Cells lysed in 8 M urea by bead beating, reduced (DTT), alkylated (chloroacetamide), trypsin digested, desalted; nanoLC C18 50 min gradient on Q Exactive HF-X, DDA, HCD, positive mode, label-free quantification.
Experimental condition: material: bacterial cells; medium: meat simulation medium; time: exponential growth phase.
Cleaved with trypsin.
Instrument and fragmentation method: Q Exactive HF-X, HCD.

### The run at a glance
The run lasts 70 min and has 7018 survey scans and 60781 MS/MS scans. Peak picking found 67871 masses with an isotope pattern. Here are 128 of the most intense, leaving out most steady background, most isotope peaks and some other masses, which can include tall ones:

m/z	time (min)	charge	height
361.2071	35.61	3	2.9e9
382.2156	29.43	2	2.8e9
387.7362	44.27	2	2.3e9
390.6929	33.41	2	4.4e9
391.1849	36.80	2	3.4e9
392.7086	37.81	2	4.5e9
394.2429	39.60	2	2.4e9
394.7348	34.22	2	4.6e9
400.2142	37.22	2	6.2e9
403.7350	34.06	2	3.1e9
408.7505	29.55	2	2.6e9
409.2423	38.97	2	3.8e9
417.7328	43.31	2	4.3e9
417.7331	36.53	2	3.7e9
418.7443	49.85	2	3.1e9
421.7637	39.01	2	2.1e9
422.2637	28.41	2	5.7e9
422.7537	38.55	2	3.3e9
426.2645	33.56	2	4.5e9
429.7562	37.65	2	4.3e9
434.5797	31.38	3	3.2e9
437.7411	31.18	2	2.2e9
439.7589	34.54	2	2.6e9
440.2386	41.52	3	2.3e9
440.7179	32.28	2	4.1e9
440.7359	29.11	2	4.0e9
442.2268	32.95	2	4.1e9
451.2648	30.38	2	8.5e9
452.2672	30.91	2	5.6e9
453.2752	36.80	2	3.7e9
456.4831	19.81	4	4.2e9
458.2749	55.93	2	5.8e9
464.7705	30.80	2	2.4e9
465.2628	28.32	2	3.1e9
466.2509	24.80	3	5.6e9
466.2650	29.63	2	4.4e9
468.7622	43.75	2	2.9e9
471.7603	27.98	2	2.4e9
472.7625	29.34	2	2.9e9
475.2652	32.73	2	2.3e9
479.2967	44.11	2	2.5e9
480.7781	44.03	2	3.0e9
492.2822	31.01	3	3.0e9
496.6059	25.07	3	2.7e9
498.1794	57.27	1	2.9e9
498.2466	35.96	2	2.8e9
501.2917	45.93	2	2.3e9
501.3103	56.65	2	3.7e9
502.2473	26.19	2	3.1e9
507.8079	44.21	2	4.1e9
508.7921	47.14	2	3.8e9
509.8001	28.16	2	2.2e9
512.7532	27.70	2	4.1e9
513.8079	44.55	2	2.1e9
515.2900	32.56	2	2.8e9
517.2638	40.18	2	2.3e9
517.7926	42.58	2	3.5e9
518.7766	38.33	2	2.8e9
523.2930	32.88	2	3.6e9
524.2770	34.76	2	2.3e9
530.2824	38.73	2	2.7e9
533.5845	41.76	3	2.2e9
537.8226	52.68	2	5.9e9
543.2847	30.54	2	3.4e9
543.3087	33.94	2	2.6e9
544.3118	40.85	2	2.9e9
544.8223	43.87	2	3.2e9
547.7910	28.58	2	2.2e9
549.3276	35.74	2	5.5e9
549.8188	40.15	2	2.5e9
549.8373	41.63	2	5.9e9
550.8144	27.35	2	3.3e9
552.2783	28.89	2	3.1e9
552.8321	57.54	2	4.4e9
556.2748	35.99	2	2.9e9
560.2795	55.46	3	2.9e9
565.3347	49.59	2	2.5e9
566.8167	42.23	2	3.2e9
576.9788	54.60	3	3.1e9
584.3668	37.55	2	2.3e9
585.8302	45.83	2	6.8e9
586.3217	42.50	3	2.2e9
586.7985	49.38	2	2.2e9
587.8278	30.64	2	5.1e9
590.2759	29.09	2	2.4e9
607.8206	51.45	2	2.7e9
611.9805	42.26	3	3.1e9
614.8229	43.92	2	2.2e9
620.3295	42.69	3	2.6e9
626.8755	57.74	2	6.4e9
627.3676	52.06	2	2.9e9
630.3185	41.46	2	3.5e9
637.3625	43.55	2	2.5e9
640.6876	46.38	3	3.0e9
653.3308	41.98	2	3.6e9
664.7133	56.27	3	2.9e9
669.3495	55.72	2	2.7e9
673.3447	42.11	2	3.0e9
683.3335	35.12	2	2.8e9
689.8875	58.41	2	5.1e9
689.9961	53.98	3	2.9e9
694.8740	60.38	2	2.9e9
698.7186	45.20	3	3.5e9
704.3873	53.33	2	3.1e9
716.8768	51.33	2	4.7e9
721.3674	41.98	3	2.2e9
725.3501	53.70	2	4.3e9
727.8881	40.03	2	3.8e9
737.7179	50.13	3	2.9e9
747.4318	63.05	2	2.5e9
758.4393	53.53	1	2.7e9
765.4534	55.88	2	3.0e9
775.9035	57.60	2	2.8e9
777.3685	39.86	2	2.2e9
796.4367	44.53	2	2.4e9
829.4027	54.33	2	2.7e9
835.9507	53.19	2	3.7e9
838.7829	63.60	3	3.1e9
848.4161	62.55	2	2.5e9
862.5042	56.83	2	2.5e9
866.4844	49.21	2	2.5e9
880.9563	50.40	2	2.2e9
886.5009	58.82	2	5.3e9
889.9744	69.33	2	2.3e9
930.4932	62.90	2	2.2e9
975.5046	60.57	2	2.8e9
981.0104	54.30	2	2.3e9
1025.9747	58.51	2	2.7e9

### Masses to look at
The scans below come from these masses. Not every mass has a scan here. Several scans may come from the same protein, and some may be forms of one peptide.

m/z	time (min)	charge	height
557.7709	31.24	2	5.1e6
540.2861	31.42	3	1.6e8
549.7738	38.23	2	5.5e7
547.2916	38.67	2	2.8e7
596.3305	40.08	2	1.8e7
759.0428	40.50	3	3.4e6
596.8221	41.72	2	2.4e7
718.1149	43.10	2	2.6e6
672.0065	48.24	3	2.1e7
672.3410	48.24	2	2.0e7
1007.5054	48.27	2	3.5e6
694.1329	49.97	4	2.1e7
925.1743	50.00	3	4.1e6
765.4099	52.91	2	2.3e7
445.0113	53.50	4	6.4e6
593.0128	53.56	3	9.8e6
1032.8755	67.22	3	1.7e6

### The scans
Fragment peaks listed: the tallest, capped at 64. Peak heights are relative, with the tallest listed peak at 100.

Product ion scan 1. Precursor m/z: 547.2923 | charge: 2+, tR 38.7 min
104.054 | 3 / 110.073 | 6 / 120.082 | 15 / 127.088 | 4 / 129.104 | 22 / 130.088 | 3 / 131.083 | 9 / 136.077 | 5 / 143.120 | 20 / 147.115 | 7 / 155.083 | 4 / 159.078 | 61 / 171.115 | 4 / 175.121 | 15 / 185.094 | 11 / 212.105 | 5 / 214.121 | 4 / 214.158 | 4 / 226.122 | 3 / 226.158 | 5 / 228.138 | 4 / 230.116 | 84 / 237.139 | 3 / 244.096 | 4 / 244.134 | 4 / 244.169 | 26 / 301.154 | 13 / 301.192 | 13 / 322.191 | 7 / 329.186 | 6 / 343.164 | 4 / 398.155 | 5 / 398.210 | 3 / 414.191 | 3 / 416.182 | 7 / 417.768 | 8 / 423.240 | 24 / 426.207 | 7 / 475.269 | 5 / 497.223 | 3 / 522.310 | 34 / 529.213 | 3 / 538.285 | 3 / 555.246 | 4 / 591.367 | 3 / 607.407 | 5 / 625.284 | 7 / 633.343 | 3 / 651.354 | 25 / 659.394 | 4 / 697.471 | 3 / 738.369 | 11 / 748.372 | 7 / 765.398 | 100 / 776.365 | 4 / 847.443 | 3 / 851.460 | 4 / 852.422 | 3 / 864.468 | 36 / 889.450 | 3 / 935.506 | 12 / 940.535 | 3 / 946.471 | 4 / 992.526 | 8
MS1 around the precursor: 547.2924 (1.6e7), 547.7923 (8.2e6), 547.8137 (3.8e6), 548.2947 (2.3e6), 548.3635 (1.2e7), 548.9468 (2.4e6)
Peaks accounted for: 120.082 = imm(F) | 131.083 = a2+ | 143.120 = AV-CO internal | 159.078 = b2+ | 171.115 = AV internal | 175.121 = y1+ | 212.105 = b3-H2O+ | 214.121 = VN internal | 228.138 = GAV internal | 230.116 = b3+ | 244.096 = NE internal | 301.192 = a4+ | 322.191 = y2+ | 329.186 = b4+ | 343.164 = VNE internal | 423.240 = y3+ | 426.207 = b5-NH3+ | 522.310 = y4+ | 538.285 = parent-H2O++ | 555.246 = b6-NH3+ | 633.343 = y5-H2O+ | 651.354 = y5+ | 748.372 = y6-NH3+ | 765.398 = y6+ | 847.443 = y7-NH3+ | 864.468 = y7+ | 935.506 = y8+ | 992.526 = y9+
Peptide candidates:
#1 TGAVNEVTFR (confidence 0.90)
From: Elongation factor P (efp, A0AB35G1P6)

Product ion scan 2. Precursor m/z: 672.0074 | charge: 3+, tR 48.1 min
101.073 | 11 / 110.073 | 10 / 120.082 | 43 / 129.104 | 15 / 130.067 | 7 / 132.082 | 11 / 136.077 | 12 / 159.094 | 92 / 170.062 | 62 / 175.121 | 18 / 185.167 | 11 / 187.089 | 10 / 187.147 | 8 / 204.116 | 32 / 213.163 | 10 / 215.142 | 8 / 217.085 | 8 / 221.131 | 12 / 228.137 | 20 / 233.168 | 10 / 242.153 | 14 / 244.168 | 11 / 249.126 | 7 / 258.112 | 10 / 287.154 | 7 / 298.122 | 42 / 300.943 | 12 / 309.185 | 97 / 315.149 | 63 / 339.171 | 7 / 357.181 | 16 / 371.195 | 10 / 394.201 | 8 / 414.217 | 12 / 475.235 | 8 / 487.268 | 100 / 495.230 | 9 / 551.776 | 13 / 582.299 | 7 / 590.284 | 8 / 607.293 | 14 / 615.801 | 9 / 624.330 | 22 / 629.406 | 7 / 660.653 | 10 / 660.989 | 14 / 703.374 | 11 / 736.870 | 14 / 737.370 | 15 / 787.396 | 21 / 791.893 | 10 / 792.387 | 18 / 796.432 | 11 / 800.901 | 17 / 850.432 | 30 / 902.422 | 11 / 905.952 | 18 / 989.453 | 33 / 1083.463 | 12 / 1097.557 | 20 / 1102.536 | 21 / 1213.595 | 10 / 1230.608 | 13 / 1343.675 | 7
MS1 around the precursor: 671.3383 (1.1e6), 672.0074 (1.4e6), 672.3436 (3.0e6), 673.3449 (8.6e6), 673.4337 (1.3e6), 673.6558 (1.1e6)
Peaks accounted for: 101.073 = imm(Q) | 110.073 = imm(H) | 136.077 = imm(Y) | 159.094 = imm(W) | 175.121 = y1+ | 228.137 = QV internal | 242.153 = LQ internal | 258.112 = QE internal | 287.154 = a2+ | 298.122 = b2-NH3+ | 315.149 = b2+ | 339.171 = VQE-H2O internal | 357.181 = VQE internal | 371.195 = QEL internal | 394.201 = y6++ | 414.217 = b3+ | 487.268 = y4+ | 495.230 = y8++ | 551.776 = y9++ | 607.293 = y5-NH3+ | 615.801 = y10++ | 624.330 = y5+ | 736.870 = y12++ | 737.370 = y12++ isotope | 787.396 = y6+ | 791.893 = y13-H2O++ | 792.387 = y13-NH3++ | 800.901 = y13++ | 850.432 = y14++ | 902.422 = y7+ | 905.952 = y15-NH3++ | 989.453 = y8+ | 1102.536 = y9+ | 1230.608 = y10+ | 1343.675 = y11+
Peptide candidates:
#1 WQVQELQLSDYHPSQR (confidence 0.99)
From: DNA topoisomerase 4 subunit A (parC, A0AB35FX52)

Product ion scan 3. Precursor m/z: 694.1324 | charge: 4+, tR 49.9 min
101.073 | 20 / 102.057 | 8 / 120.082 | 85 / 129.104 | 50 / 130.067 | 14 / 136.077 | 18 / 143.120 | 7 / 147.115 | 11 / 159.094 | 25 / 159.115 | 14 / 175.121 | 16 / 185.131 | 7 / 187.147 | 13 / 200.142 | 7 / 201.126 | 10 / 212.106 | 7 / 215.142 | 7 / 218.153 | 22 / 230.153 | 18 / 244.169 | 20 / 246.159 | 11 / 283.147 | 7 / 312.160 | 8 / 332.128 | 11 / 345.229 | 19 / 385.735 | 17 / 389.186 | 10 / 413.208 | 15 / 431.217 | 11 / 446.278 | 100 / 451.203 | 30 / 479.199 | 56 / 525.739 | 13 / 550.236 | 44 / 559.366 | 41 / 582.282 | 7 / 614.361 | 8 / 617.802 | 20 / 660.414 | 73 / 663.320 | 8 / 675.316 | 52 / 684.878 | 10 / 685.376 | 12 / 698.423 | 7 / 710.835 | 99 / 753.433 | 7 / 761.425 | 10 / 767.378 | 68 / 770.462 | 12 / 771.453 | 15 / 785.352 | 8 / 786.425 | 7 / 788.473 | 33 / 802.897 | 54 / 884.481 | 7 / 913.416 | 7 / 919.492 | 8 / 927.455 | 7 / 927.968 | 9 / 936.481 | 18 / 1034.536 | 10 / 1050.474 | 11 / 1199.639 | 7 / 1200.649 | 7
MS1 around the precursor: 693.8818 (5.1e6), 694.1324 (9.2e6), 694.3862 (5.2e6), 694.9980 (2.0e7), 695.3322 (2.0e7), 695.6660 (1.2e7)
Peaks accounted for: 101.073 = imm(Q) | 102.057 = a1+ | 136.077 = imm(Y) | 159.094 = imm(W) | 175.121 = y1+ | 246.159 = y2+ | 312.160 = b3-H2O+ | 345.229 = y3+ | 385.735 = y7-H2O++ | 389.186 = PYQ internal | 413.208 = b4-H2O+ | 431.217 = b4+ | 446.278 = y4+ | 559.366 = y5+ | 660.414 = y6+ | 770.462 = y7-H2O+ | 771.453 = y7-NH3+ | 786.425 = y14-H2O++ | 788.473 = y7+ | 884.481 = b8+ | 927.968 = b17-NH3++ | 936.481 = b17++
Peptide candidates:
#1 ESLTKPIDGNKPYQWGGLQTITVAR picked at isotope +1 (confidence 0.90)
From: a variant or close relative of DUF2207 domain-containing protein (KII88_09395, A0AB35G2D5)

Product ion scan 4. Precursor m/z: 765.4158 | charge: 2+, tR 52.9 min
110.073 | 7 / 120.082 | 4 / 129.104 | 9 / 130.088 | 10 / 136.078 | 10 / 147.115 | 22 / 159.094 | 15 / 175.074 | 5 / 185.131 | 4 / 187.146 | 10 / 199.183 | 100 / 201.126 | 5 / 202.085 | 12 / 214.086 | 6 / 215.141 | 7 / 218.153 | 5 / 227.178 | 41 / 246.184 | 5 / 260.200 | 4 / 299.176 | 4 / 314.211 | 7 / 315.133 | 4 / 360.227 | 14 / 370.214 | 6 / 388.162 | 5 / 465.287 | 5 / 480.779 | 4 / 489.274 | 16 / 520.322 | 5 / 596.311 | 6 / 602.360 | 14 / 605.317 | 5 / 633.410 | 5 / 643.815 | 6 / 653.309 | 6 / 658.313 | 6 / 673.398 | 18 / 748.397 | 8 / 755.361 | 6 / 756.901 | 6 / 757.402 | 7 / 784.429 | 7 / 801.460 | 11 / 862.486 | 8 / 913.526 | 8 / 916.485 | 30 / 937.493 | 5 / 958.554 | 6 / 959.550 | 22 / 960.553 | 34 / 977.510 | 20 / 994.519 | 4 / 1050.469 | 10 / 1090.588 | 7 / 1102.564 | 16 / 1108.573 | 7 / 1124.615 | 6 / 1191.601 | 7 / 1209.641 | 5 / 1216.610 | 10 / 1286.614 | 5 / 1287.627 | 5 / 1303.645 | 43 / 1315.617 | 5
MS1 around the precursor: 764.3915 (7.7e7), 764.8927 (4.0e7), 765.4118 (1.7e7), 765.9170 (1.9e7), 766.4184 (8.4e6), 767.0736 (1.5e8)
Peaks accounted for: 129.104 = y1-H2O+ | 130.088 = y1-NH3+ | 147.115 = y1+ | 159.094 = imm(W) | 185.131 = AL internal | 199.183 = a2+ | 201.126 = IS internal | 202.085 = SN internal | 227.178 = b2+ | 246.184 = y2+ | 314.211 = b3+ | 315.133 = DQA internal | 360.227 = y3+ | 489.274 = y4+ | 602.360 = y5+ | 643.815 = y11-NH3++ | 673.398 = y6+ | 756.901 = parent-NH3++ | 757.402 = parent-NH3++ isotope | 784.429 = y7-NH3+ | 801.460 = y7+ | 916.485 = y8+ | 1102.564 = y9+ | 1216.610 = y10+ | 1286.614 = y11-NH3+ | 1287.627 = y11-NH3+ isotope | 1303.645 = y11+
Peptide candidates:
#1 IISNWDQALENVK (confidence 0.90)
From: a variant or close relative of DUF2207 domain-containing protein (KII88_09395, A0AB35G2D5)

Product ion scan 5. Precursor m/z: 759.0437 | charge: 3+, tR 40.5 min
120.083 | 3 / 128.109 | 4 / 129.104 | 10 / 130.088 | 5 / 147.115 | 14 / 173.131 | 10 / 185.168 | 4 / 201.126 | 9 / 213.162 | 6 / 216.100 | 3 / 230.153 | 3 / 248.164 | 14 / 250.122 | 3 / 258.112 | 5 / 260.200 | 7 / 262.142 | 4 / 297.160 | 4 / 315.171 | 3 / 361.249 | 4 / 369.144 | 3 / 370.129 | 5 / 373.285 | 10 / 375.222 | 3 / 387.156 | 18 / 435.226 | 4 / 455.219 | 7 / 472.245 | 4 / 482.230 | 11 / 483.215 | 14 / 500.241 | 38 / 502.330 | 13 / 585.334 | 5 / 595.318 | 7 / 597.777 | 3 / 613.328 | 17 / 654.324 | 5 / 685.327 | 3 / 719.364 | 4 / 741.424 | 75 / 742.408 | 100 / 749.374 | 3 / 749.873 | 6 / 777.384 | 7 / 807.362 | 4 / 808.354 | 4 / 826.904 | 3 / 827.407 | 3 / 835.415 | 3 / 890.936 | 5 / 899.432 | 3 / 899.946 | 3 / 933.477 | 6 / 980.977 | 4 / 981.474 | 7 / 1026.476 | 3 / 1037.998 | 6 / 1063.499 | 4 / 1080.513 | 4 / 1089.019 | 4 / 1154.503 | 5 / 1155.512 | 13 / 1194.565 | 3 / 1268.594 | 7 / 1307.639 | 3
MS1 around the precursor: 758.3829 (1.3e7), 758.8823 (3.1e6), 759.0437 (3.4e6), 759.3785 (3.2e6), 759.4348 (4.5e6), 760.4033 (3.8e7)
Peaks accounted for: 129.104 = y1-H2O+ | 130.088 = y1-NH3+ | 147.115 = y1+ | 173.131 = a2+ | 201.126 = b2+ | 262.142 = y2+ | 297.160 = b3-H2O+ | 315.171 = b3+ | 375.222 = y3+ | 472.245 = y4-H2O+ | 654.324 = y17+++ | 719.364 = y7+ | 826.904 = y15-NH3++ | 827.407 = y15-NH3++ isotope | 835.415 = y15++ | 890.936 = y16-NH3++ | 980.977 = y17++ | 981.474 = y17++ isotope | 1037.998 = y18++ | 1063.499 = y10+
Peptide candidates:
#1 VTNYQQEVHITENGTADIDK (confidence 0.90)
From: a variant or close relative of DUF2207 domain-containing protein (KII88_09395, A0AB35G2D5)

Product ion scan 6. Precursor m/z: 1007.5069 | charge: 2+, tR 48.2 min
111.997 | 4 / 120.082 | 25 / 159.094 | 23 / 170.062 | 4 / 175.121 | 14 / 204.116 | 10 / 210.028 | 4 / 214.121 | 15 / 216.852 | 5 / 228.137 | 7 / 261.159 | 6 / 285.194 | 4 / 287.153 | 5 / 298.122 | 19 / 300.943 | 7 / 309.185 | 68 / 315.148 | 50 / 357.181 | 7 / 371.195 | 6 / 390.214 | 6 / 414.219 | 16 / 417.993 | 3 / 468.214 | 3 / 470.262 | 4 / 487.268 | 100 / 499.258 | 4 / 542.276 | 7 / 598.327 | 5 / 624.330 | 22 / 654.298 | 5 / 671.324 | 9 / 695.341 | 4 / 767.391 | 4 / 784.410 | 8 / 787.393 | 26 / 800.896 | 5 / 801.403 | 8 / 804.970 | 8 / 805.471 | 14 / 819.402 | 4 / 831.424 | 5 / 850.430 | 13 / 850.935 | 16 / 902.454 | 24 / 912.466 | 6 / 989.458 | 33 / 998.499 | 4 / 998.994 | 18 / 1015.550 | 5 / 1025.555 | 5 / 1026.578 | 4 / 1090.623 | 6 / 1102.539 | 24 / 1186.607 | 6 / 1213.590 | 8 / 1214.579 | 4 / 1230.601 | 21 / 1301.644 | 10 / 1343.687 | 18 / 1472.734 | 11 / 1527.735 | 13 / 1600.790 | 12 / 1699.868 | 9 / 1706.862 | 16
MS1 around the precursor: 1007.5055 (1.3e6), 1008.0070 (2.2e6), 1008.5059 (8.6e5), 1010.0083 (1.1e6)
The same neutral mass as scan 2, in a different charge state and at about the same time. Shared peaks include that scan's y5+, y6+, y8+, y9+, y10+, y11+, y13++ and y14++.
Peaks accounted for: 159.094 = imm(W) | 175.121 = y1+ | 228.137 = QV internal | 287.153 = a2+ | 298.122 = b2-NH3+ | 315.148 = b2+ | 357.181 = VQE internal | 371.195 = QEL internal | 390.214 = y3+ | 414.219 = b3+ | 487.268 = y4+ | 499.258 = QELQ internal | 542.276 = b4+ | 624.330 = y5+ | 654.298 = b5-NH3+ | 671.324 = b5+ | 767.391 = b6-NH3+ | 784.410 = b6+ | 787.393 = y6+ | 800.896 = y13++ | 801.403 = y13++ isotope | 850.430 = y14++ | 850.935 = y14++ isotope | 912.466 = b7+ | 989.458 = y8+ | 998.499 = parent-H2O++ | 998.994 = parent-NH3++ | 1025.555 = b8+ | 1102.539 = y9+ | 1230.601 = y10+ | 1343.687 = y11+ | 1472.734 = y12+ | 1527.735 = b12+ | 1600.790 = y13+ | 1699.868 = y14+
Peptide candidates:
#1 WQVQELQLSDYHPSQR (confidence 0.99)
From: DNA topoisomerase 4 subunit A (parC, A0AB35FX52)

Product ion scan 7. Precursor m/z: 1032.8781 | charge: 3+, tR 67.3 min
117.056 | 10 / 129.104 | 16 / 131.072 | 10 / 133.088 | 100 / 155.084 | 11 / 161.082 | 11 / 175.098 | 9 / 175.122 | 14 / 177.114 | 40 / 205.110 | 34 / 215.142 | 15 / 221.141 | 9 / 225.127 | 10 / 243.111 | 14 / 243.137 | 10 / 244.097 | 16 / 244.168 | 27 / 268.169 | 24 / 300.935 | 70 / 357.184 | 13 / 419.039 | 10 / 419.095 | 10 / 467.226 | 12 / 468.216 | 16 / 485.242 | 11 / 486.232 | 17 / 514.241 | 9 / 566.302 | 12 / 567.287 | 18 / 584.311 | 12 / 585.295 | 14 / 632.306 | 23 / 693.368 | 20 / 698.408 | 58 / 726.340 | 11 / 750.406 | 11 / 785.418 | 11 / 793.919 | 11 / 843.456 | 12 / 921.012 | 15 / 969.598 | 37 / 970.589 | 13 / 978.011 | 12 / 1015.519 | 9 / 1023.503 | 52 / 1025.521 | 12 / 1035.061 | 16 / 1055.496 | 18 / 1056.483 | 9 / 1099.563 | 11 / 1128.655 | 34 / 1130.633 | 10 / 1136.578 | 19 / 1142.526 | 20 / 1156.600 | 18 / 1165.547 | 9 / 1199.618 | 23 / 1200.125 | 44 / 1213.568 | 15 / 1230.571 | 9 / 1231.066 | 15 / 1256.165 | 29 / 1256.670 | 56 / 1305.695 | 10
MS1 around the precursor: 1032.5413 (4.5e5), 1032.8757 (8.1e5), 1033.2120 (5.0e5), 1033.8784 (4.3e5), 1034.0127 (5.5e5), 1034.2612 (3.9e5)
Peaks accounted for: -
Peptide candidates: no confident match

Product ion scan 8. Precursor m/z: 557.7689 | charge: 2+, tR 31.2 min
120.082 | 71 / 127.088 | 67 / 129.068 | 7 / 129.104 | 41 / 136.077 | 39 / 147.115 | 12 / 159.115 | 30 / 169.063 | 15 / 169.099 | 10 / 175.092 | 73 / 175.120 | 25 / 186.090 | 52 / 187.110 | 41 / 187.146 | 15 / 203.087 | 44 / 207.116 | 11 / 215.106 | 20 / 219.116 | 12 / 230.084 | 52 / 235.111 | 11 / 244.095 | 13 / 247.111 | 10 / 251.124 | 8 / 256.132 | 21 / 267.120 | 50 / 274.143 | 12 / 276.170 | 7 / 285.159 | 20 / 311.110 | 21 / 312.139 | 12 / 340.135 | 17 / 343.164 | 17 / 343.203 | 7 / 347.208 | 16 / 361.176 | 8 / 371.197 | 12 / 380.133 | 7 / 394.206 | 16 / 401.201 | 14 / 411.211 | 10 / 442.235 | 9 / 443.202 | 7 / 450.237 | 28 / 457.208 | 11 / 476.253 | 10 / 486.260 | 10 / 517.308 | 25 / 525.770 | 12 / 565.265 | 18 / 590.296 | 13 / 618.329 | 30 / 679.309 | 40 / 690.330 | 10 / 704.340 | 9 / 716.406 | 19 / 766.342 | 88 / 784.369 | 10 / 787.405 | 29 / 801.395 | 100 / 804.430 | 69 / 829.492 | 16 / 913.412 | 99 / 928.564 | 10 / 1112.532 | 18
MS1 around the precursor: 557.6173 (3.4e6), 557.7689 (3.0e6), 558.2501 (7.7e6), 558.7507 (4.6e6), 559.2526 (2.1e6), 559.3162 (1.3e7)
Peaks accounted for: 136.077 = imm(Y) | 175.120 = y1+ | 311.110 = b2+ | 380.133 = b3-H2O+ | 394.206 = y7-NH3++ | 618.329 = y5+ | 787.405 = y7-NH3+ | 804.430 = y7+
Peptide candidates:
#1 YM[+15.9949]SVSEINR (confidence 0.90)
From: DNA topoisomerase 4 subunit A (parC, A0AB35FX52)

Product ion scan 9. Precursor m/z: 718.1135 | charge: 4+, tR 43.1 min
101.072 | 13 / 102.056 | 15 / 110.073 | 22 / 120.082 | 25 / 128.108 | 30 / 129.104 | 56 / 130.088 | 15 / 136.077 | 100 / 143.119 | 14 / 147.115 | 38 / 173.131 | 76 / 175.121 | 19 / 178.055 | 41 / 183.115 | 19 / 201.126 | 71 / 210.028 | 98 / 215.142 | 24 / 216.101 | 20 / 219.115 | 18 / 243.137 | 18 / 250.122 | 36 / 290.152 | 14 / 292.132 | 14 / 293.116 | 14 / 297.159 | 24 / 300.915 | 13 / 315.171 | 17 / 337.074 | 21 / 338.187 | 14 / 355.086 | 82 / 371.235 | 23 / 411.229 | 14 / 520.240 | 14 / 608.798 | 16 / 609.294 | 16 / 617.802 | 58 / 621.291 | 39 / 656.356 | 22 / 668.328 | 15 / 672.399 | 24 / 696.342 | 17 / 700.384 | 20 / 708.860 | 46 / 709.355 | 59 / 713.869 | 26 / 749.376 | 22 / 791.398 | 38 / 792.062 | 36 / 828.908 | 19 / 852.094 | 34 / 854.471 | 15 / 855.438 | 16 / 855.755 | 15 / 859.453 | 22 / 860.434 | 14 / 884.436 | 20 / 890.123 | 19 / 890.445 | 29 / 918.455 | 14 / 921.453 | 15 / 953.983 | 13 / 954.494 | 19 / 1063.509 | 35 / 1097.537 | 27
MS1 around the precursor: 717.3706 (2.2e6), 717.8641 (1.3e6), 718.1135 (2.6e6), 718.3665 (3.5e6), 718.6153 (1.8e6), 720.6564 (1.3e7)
Peaks accounted for: 101.072 = imm(Q) | 102.056 = imm(E) | 110.073 = imm(H) | 129.104 = y1-H2O+ | 130.088 = y1-NH3+ | 136.077 = imm(Y) | 147.115 = y1+ | 173.131 = a2+ | 183.115 = b2-H2O+ | 201.126 = b2+ | 297.159 = b3-H2O+ | 315.171 = b3+ | 411.229 = y3+ | 656.356 = y12++ | 713.869 = y13++ | 828.908 = y15++ | 852.094 = y22+++ | 854.471 = y7+ | 953.983 = y17++
Peptide candidates:
#1 VTNYQQEVHITEN[+0.9840]GTADIDKTVTYK picked at isotope +1 (confidence 0.90)
From: a variant or close relative of DUF2207 domain-containing protein (KII88_09395, A0AB35G2D5)

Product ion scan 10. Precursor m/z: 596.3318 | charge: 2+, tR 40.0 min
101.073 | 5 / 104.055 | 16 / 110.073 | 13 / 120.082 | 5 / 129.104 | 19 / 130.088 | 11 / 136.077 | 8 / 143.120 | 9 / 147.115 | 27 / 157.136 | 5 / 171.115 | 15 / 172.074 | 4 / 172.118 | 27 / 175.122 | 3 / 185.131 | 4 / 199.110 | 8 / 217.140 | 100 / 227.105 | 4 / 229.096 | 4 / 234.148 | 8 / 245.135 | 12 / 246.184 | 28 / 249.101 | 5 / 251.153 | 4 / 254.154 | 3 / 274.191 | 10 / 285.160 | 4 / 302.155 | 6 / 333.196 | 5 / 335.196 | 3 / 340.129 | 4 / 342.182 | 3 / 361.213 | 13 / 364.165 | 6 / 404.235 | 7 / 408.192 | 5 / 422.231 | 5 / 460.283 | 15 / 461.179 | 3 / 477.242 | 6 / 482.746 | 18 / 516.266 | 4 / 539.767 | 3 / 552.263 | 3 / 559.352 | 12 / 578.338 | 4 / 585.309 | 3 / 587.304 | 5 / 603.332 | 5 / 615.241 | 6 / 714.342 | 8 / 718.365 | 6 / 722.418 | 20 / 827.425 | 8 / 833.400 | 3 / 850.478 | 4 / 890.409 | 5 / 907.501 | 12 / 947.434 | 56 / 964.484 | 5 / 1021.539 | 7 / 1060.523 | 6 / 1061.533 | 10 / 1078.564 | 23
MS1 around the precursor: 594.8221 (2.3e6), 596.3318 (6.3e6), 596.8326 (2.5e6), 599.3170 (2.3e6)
Peaks accounted for: 101.073 = imm(Q) | 129.104 = y1-H2O+ | 130.088 = y1-NH3+ | 136.077 = imm(Y) | 143.120 = a2+ | 147.115 = y1+ | 171.115 = b2+ | 229.096 = GNG internal | 246.184 = y2+ | 285.160 = b3+ | 342.182 = b4+ | 361.213 = y3+ | 460.283 = y4+ | 477.242 = YVVD internal | 559.352 = y5+ | 722.418 = y6+ | 850.478 = y7+ | 907.501 = y8+ | 1021.539 = y9+ | 1061.533 = y10-NH3+ | 1078.564 = y10+
Peptide candidates:
#1 IGNGQYVVDVK (confidence 0.99)
From: DNA topoisomerase 4 subunit A (parC, A0AB35FX52)

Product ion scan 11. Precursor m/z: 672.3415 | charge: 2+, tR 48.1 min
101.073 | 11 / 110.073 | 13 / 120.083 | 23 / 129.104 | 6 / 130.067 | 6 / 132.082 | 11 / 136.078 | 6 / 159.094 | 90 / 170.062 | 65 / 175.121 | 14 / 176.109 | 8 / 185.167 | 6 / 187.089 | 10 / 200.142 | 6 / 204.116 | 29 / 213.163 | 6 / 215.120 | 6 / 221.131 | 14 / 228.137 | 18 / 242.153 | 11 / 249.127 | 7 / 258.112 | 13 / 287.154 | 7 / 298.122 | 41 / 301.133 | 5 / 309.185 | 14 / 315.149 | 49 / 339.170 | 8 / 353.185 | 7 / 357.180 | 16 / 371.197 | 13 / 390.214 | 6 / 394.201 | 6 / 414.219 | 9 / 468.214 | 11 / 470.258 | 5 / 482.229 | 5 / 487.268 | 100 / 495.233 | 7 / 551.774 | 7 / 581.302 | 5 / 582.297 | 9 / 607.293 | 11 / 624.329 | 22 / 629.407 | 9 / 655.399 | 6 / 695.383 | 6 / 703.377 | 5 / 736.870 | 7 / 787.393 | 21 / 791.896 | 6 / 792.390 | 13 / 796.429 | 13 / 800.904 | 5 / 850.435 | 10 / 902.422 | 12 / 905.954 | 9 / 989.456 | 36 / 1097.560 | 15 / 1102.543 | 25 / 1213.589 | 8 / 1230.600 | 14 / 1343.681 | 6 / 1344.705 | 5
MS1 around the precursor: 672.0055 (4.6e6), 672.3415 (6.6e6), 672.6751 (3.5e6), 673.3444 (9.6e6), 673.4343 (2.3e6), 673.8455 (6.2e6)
Compared with scan 6, this peptide measures about 670.33 Da lighter. Shared peaks include scan 6's y1+, y3+, y4+, y5+, y6+, y8+, y9+ and y10+.
Peaks accounted for: 101.073 = imm(Q) | 110.073 = imm(H) | 136.078 = imm(Y) | 175.121 = y1+ | 242.153 = b2+ | 390.214 = y3+ | 394.201 = y6++ | 487.268 = y4+ | 495.233 = y8++ | 551.774 = y9++ | 624.329 = y5+ | 787.393 = y6+ | 902.422 = y7+ | 989.456 = y8+ | 1102.543 = y9+ | 1230.600 = y10+ | 1343.681 = parent+
Peptide candidates:
#1 LQLSDYHPSQR (confidence 0.90)
From: DNA topoisomerase 4 subunit A (parC, A0AB35FX52)

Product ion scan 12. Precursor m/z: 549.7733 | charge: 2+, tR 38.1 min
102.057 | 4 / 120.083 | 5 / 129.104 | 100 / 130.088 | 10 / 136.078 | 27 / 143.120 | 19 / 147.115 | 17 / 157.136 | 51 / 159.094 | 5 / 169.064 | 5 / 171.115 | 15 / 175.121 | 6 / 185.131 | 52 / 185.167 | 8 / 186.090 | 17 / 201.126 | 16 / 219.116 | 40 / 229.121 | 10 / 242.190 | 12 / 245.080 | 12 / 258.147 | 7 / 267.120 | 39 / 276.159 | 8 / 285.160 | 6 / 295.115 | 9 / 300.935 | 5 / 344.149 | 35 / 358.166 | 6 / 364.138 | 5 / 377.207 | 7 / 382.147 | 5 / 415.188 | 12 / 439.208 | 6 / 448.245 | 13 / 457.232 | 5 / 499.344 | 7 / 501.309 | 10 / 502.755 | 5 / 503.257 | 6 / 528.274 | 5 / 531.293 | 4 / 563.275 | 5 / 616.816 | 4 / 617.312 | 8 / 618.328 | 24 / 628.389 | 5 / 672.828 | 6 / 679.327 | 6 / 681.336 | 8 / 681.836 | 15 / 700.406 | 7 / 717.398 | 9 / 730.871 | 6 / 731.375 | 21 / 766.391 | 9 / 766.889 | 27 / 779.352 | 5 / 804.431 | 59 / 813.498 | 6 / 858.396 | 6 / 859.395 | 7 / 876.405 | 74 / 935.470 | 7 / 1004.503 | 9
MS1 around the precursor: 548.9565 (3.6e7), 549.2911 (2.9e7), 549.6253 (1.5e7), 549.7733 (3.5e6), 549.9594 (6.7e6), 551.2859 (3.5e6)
Compared with scan 8, the neutral mass is about 15.99 Da lighter. Shared peaks include scan 8's y1+, y5+ and y7+. Moved by the same mass: that scan's b2+ to 295.115.
Peaks accounted for: 102.057 = imm(E) | 136.078 = imm(Y) | 175.121 = y1+ | 267.120 = a2+ | 295.115 = b2+ | 364.138 = b3-H2O+ | 382.147 = b3+ | 531.293 = y4+ | 618.328 = y5+ | 717.398 = y6+ | 804.431 = y7+ | 935.470 = y8+
Peptide candidates:
#1 YMSVSEINR (confidence 0.99)
From: DNA topoisomerase 4 subunit A (parC, A0AB35FX52)
Apparently also in the isolation window: IAVEDLKPSEDATEK (3+, m/z 548.96): 147.115 = y1+ | 185.131 = b2+ | 276.159 = y2+ | 377.207 = y3+ | 448.245 = y4+ | 528.274 = b5+ | 563.275 = y5+ | 779.352 = y7+ | 876.405 = y8+ | 1004.503 = y9+

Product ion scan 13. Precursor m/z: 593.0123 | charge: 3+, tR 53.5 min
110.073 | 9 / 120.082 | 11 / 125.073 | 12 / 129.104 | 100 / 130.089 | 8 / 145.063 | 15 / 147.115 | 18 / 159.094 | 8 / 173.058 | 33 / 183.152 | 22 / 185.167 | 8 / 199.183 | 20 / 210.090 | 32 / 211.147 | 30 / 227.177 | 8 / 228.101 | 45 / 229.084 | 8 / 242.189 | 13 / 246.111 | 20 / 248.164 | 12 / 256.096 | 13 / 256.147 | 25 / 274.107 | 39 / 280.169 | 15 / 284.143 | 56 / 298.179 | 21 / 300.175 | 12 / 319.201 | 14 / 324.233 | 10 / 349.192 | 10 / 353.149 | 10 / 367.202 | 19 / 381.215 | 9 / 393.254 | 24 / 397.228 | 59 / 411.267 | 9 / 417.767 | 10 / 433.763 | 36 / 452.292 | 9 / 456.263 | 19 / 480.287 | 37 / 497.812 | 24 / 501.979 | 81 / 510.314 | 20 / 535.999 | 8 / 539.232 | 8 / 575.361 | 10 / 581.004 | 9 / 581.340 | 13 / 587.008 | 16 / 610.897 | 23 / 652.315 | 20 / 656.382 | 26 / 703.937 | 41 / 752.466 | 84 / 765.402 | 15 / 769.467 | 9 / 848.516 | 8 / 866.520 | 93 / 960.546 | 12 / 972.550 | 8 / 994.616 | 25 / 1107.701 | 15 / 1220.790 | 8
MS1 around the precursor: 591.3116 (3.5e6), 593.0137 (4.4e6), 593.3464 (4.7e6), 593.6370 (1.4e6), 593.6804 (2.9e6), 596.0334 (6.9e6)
Peaks accounted for: 110.073 = imm(H) | 129.104 = y1-H2O+ | 130.089 = y1-NH3+ | 145.063 = a2+ | 147.115 = y1+ | 159.094 = imm(W) | 173.058 = b2+ | 183.152 = PL-CO internal | 199.183 = LI-CO internal | 211.147 = PL internal | 227.177 = LI internal | 242.189 = IK internal | 246.111 = a3+ | 248.164 = y2+ | 256.096 = b3-H2O+ | 256.147 = PW-CO internal | 274.107 = b3+ | 280.169 = PLS-H2O internal | 284.143 = PW internal | 298.179 = PLS internal | 300.175 = WL internal | 319.201 = y3+ | 353.149 = b4-H2O+ | 397.228 = PWL internal | 411.267 = PLSI internal | 433.763 = y8++ | 456.263 = y4+ | 497.812 = y9++ | 501.979 = y13+++ | 510.314 = PWLI internal | 539.232 = b5-H2O+ | 587.008 = parent-H2O+++ | 610.897 = y11++ | 652.315 = b6-H2O+ | 656.382 = y6+ | 703.937 = y12++ | 752.466 = y13++ | 765.402 = b7-H2O+ | 769.467 = y7+ | 848.516 = y8-H2O+ | 866.520 = y8+ | 994.616 = y9+ | 1107.701 = y10+ | 1220.790 = y11+
Peptide candidates:
#1 N[+0.9840]GTPWLIKPLSIHATK (confidence 0.98)
From: DNA topoisomerase 4 subunit A (parC, A0AB35FX52)

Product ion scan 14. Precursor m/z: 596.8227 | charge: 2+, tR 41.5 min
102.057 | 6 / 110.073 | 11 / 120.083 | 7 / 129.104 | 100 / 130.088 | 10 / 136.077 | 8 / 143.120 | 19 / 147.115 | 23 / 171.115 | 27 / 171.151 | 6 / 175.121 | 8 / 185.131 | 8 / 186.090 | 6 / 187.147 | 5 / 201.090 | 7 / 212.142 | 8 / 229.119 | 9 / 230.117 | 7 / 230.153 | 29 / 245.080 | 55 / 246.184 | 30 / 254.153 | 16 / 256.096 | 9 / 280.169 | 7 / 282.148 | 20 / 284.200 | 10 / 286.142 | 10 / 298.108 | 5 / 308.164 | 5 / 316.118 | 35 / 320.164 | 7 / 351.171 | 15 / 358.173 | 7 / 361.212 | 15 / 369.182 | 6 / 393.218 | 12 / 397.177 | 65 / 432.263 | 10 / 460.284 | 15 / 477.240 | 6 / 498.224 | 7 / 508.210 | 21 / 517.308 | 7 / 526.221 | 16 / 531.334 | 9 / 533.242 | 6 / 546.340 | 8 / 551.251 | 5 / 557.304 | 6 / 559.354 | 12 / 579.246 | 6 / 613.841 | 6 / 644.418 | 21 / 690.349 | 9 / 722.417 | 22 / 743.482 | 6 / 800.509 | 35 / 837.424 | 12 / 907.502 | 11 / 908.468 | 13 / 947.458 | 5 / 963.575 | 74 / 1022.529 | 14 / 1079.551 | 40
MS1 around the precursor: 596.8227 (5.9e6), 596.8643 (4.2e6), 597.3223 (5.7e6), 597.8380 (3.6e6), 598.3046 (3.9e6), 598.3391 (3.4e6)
Against scan 10, this peptide measures about 0.98 Da heavier. The peaks in common include scan 10's b2+, y1+, y2+, y3+, y4+, y5+, y6+ and y8+. Shifted by that mass: that scan's b3+ to 286.142, y9+ to 1022.529, y10+ to 1079.551.
Peaks accounted for: 129.104 = y1-H2O+ | 130.088 = y1-NH3+ | 136.077 = imm(Y) | 143.120 = a2+ | 147.115 = y1+ | 171.115 = b2+ | 246.184 = y2+ | 286.142 = b3+ | 361.212 = y3+ | 460.284 = y4+ | 477.240 = YVVD internal | 559.354 = y5+ | 722.417 = y6+ | 907.502 = y8+ | 947.458 = b9+ | 1022.529 = y9+ | 1079.551 = y10+
Peptide candidates:
#1 IGN[+0.9840]GQYVVDVK (confidence 0.99)
From: DNA topoisomerase 4 subunit A (parC, A0AB35FX52)

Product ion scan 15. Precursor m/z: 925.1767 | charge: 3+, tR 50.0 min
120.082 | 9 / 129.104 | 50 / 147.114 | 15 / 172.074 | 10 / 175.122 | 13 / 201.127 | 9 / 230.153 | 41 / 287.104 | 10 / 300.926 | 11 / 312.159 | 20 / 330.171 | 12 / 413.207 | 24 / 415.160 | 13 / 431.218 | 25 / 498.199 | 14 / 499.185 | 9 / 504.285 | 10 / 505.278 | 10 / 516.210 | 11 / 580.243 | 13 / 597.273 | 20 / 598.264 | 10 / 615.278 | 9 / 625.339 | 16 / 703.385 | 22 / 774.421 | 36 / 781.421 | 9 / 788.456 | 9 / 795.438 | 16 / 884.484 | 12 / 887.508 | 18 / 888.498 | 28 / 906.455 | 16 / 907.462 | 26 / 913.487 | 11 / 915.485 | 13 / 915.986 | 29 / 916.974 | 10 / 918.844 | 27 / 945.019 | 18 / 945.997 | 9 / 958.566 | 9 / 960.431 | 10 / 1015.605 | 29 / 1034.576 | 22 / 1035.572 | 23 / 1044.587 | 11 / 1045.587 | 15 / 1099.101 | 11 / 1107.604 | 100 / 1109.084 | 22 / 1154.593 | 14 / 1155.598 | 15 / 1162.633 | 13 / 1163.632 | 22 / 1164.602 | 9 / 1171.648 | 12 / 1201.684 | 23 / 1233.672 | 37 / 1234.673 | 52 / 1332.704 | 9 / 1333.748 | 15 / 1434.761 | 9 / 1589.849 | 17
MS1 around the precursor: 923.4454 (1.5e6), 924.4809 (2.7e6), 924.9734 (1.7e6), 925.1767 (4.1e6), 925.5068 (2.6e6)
Peaks accounted for: 175.122 = y1+ | 287.104 = DGN internal | 312.159 = b3-H2O+ | 330.171 = b3+ | 413.207 = b4-H2O+ | 431.218 = b4+ | 625.339 = PIDGNK internal | 795.438 = y14++ | 884.484 = b8+ | 918.844 = parent-H2O+++ | 945.019 = y17++ | 958.566 = y9+ | 1015.605 = y10+ | 1099.101 = y20-NH3++ | 1107.604 = y20++ | 1155.598 = b21-NH3++ | 1162.633 = y21-H2O++ | 1171.648 = y21++ | 1201.684 = y11+ | 1589.849 = y14+
Peptide candidates:
#1 ESLTKPIDGNKPYQWGGLQTITVAR picked at isotope +1 (confidence 0.90)
From: a variant or close relative of DUF2207 domain-containing protein (KII88_09395, A0AB35G2D5)

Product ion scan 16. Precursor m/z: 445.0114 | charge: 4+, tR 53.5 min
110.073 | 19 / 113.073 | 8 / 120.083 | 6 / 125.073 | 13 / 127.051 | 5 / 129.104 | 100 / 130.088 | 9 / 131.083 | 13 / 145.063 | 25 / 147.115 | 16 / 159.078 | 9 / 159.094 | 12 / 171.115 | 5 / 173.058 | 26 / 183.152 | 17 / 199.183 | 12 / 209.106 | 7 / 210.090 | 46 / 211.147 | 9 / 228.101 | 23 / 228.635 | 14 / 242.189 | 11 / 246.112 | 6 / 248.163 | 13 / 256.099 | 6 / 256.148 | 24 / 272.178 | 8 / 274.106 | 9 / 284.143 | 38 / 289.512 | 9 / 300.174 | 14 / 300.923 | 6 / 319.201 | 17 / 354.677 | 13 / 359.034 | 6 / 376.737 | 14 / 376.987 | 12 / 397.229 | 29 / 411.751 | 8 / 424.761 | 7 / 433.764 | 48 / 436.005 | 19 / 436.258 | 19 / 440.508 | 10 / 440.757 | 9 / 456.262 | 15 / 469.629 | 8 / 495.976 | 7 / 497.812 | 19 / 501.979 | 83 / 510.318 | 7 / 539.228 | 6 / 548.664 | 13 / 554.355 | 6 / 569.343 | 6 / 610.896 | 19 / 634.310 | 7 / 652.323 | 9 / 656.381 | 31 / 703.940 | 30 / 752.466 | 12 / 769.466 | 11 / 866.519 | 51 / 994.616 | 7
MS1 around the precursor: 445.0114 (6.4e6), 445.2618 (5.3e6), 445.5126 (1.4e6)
Same neutral mass as scan 13, at another charge and at about the same time. Recurring here: that scan's y8+, y8++, y9+, y9++, y11++, y12++, y13++ and y13+++.
Peaks accounted for: 110.073 = imm(H) | 129.104 = y1-H2O+ | 130.088 = y1-NH3+ | 131.083 = GT-CO internal | 145.063 = a2+ | 147.115 = y1+ | 159.078 = GT internal | 159.094 = imm(W) | 173.058 = b2+ | 183.152 = PL-CO internal | 209.106 = HA internal | 211.147 = PL internal | 228.635 = y4++ | 242.189 = IK internal | 246.112 = a3+ | 248.163 = y2+ | 256.099 = b3-H2O+ | 256.148 = PW-CO internal | 272.178 = WL-CO internal | 274.106 = b3+ | 284.143 = PW internal | 289.512 = y8+++ | 300.174 = WL internal | 319.201 = y3+ | 376.737 = y13++++ | 376.987 = y13++++ isotope | 397.229 = PWL internal | 424.761 = y8-H2O++ | 433.764 = y8++ | 440.508 = parent-H2O++++ | 440.757 = parent-NH3++++ | 456.262 = y4+ | 469.629 = y12+++ | 497.812 = y9++ | 501.979 = y13+++ | 539.228 = b5-H2O+ | 554.355 = y10++ | 569.343 = y5+ | 610.896 = y11++ | 652.323 = b6-H2O+ | 656.381 = y6+ | 703.940 = y12++ | 752.466 = y13++ | 769.466 = y7+ | 866.519 = y8+ | 994.616 = y9+
Peptide candidates:
#1 N[+0.9840]GTPWLIKPLSIHATK (confidence 0.90)
From: DNA topoisomerase 4 subunit A (parC, A0AB35FX52)

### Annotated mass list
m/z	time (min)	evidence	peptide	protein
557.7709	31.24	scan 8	YM[+15.9949]SVSEINR	parC
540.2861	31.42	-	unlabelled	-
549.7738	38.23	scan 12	YMSVSEINR	parC
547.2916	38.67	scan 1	TGAVNEVTFR	efp
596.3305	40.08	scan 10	IGNGQYVVDVK	parC
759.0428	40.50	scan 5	VTNYQQEVHITENGTADIDK	a variant or close relative of DUF2207 domain-containing protein (A0AB35G2D5)
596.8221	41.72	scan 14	IGN[+0.9840]GQYVVDVK	parC
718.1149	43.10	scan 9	VTNYQQEVHITEN[+0.9840]GTADIDKTVTYK picked at isotope +1	a variant or close relative of DUF2207 domain-containing protein (A0AB35G2D5)
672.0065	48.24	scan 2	WQVQELQLSDYHPSQR	parC
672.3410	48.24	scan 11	LQLSDYHPSQR	parC
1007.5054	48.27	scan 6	WQVQELQLSDYHPSQR	parC
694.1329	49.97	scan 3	ESLTKPIDGNKPYQWGGLQTITVAR picked at isotope +1	a variant or close relative of DUF2207 domain-containing protein (A0AB35G2D5)
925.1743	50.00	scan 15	ESLTKPIDGNKPYQWGGLQTITVAR picked at isotope +1	a variant or close relative of DUF2207 domain-containing protein (A0AB35G2D5)
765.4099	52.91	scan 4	IISNWDQALENVK	a variant or close relative of DUF2207 domain-containing protein (A0AB35G2D5)
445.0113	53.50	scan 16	N[+0.9840]GTPWLIKPLSIHATK	parC
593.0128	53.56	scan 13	N[+0.9840]GTPWLIKPLSIHATK	parC
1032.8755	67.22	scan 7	unlabelled	-

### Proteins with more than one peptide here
- Scans 2, 6, 8, 10, 11, 12, 13, 14 and 16: 5 peptides of DNA topoisomerase 4 subunit A (parC, A0AB35FX52). These scans cover residues 720-728, 769-795 and 797-812 of its 812 residues.
- Scans 3, 4, 5, 9 and 15: 4 peptides of DUF2207 domain-containing protein (KII88_09395, A0AB35G2D5) or of its close relatives.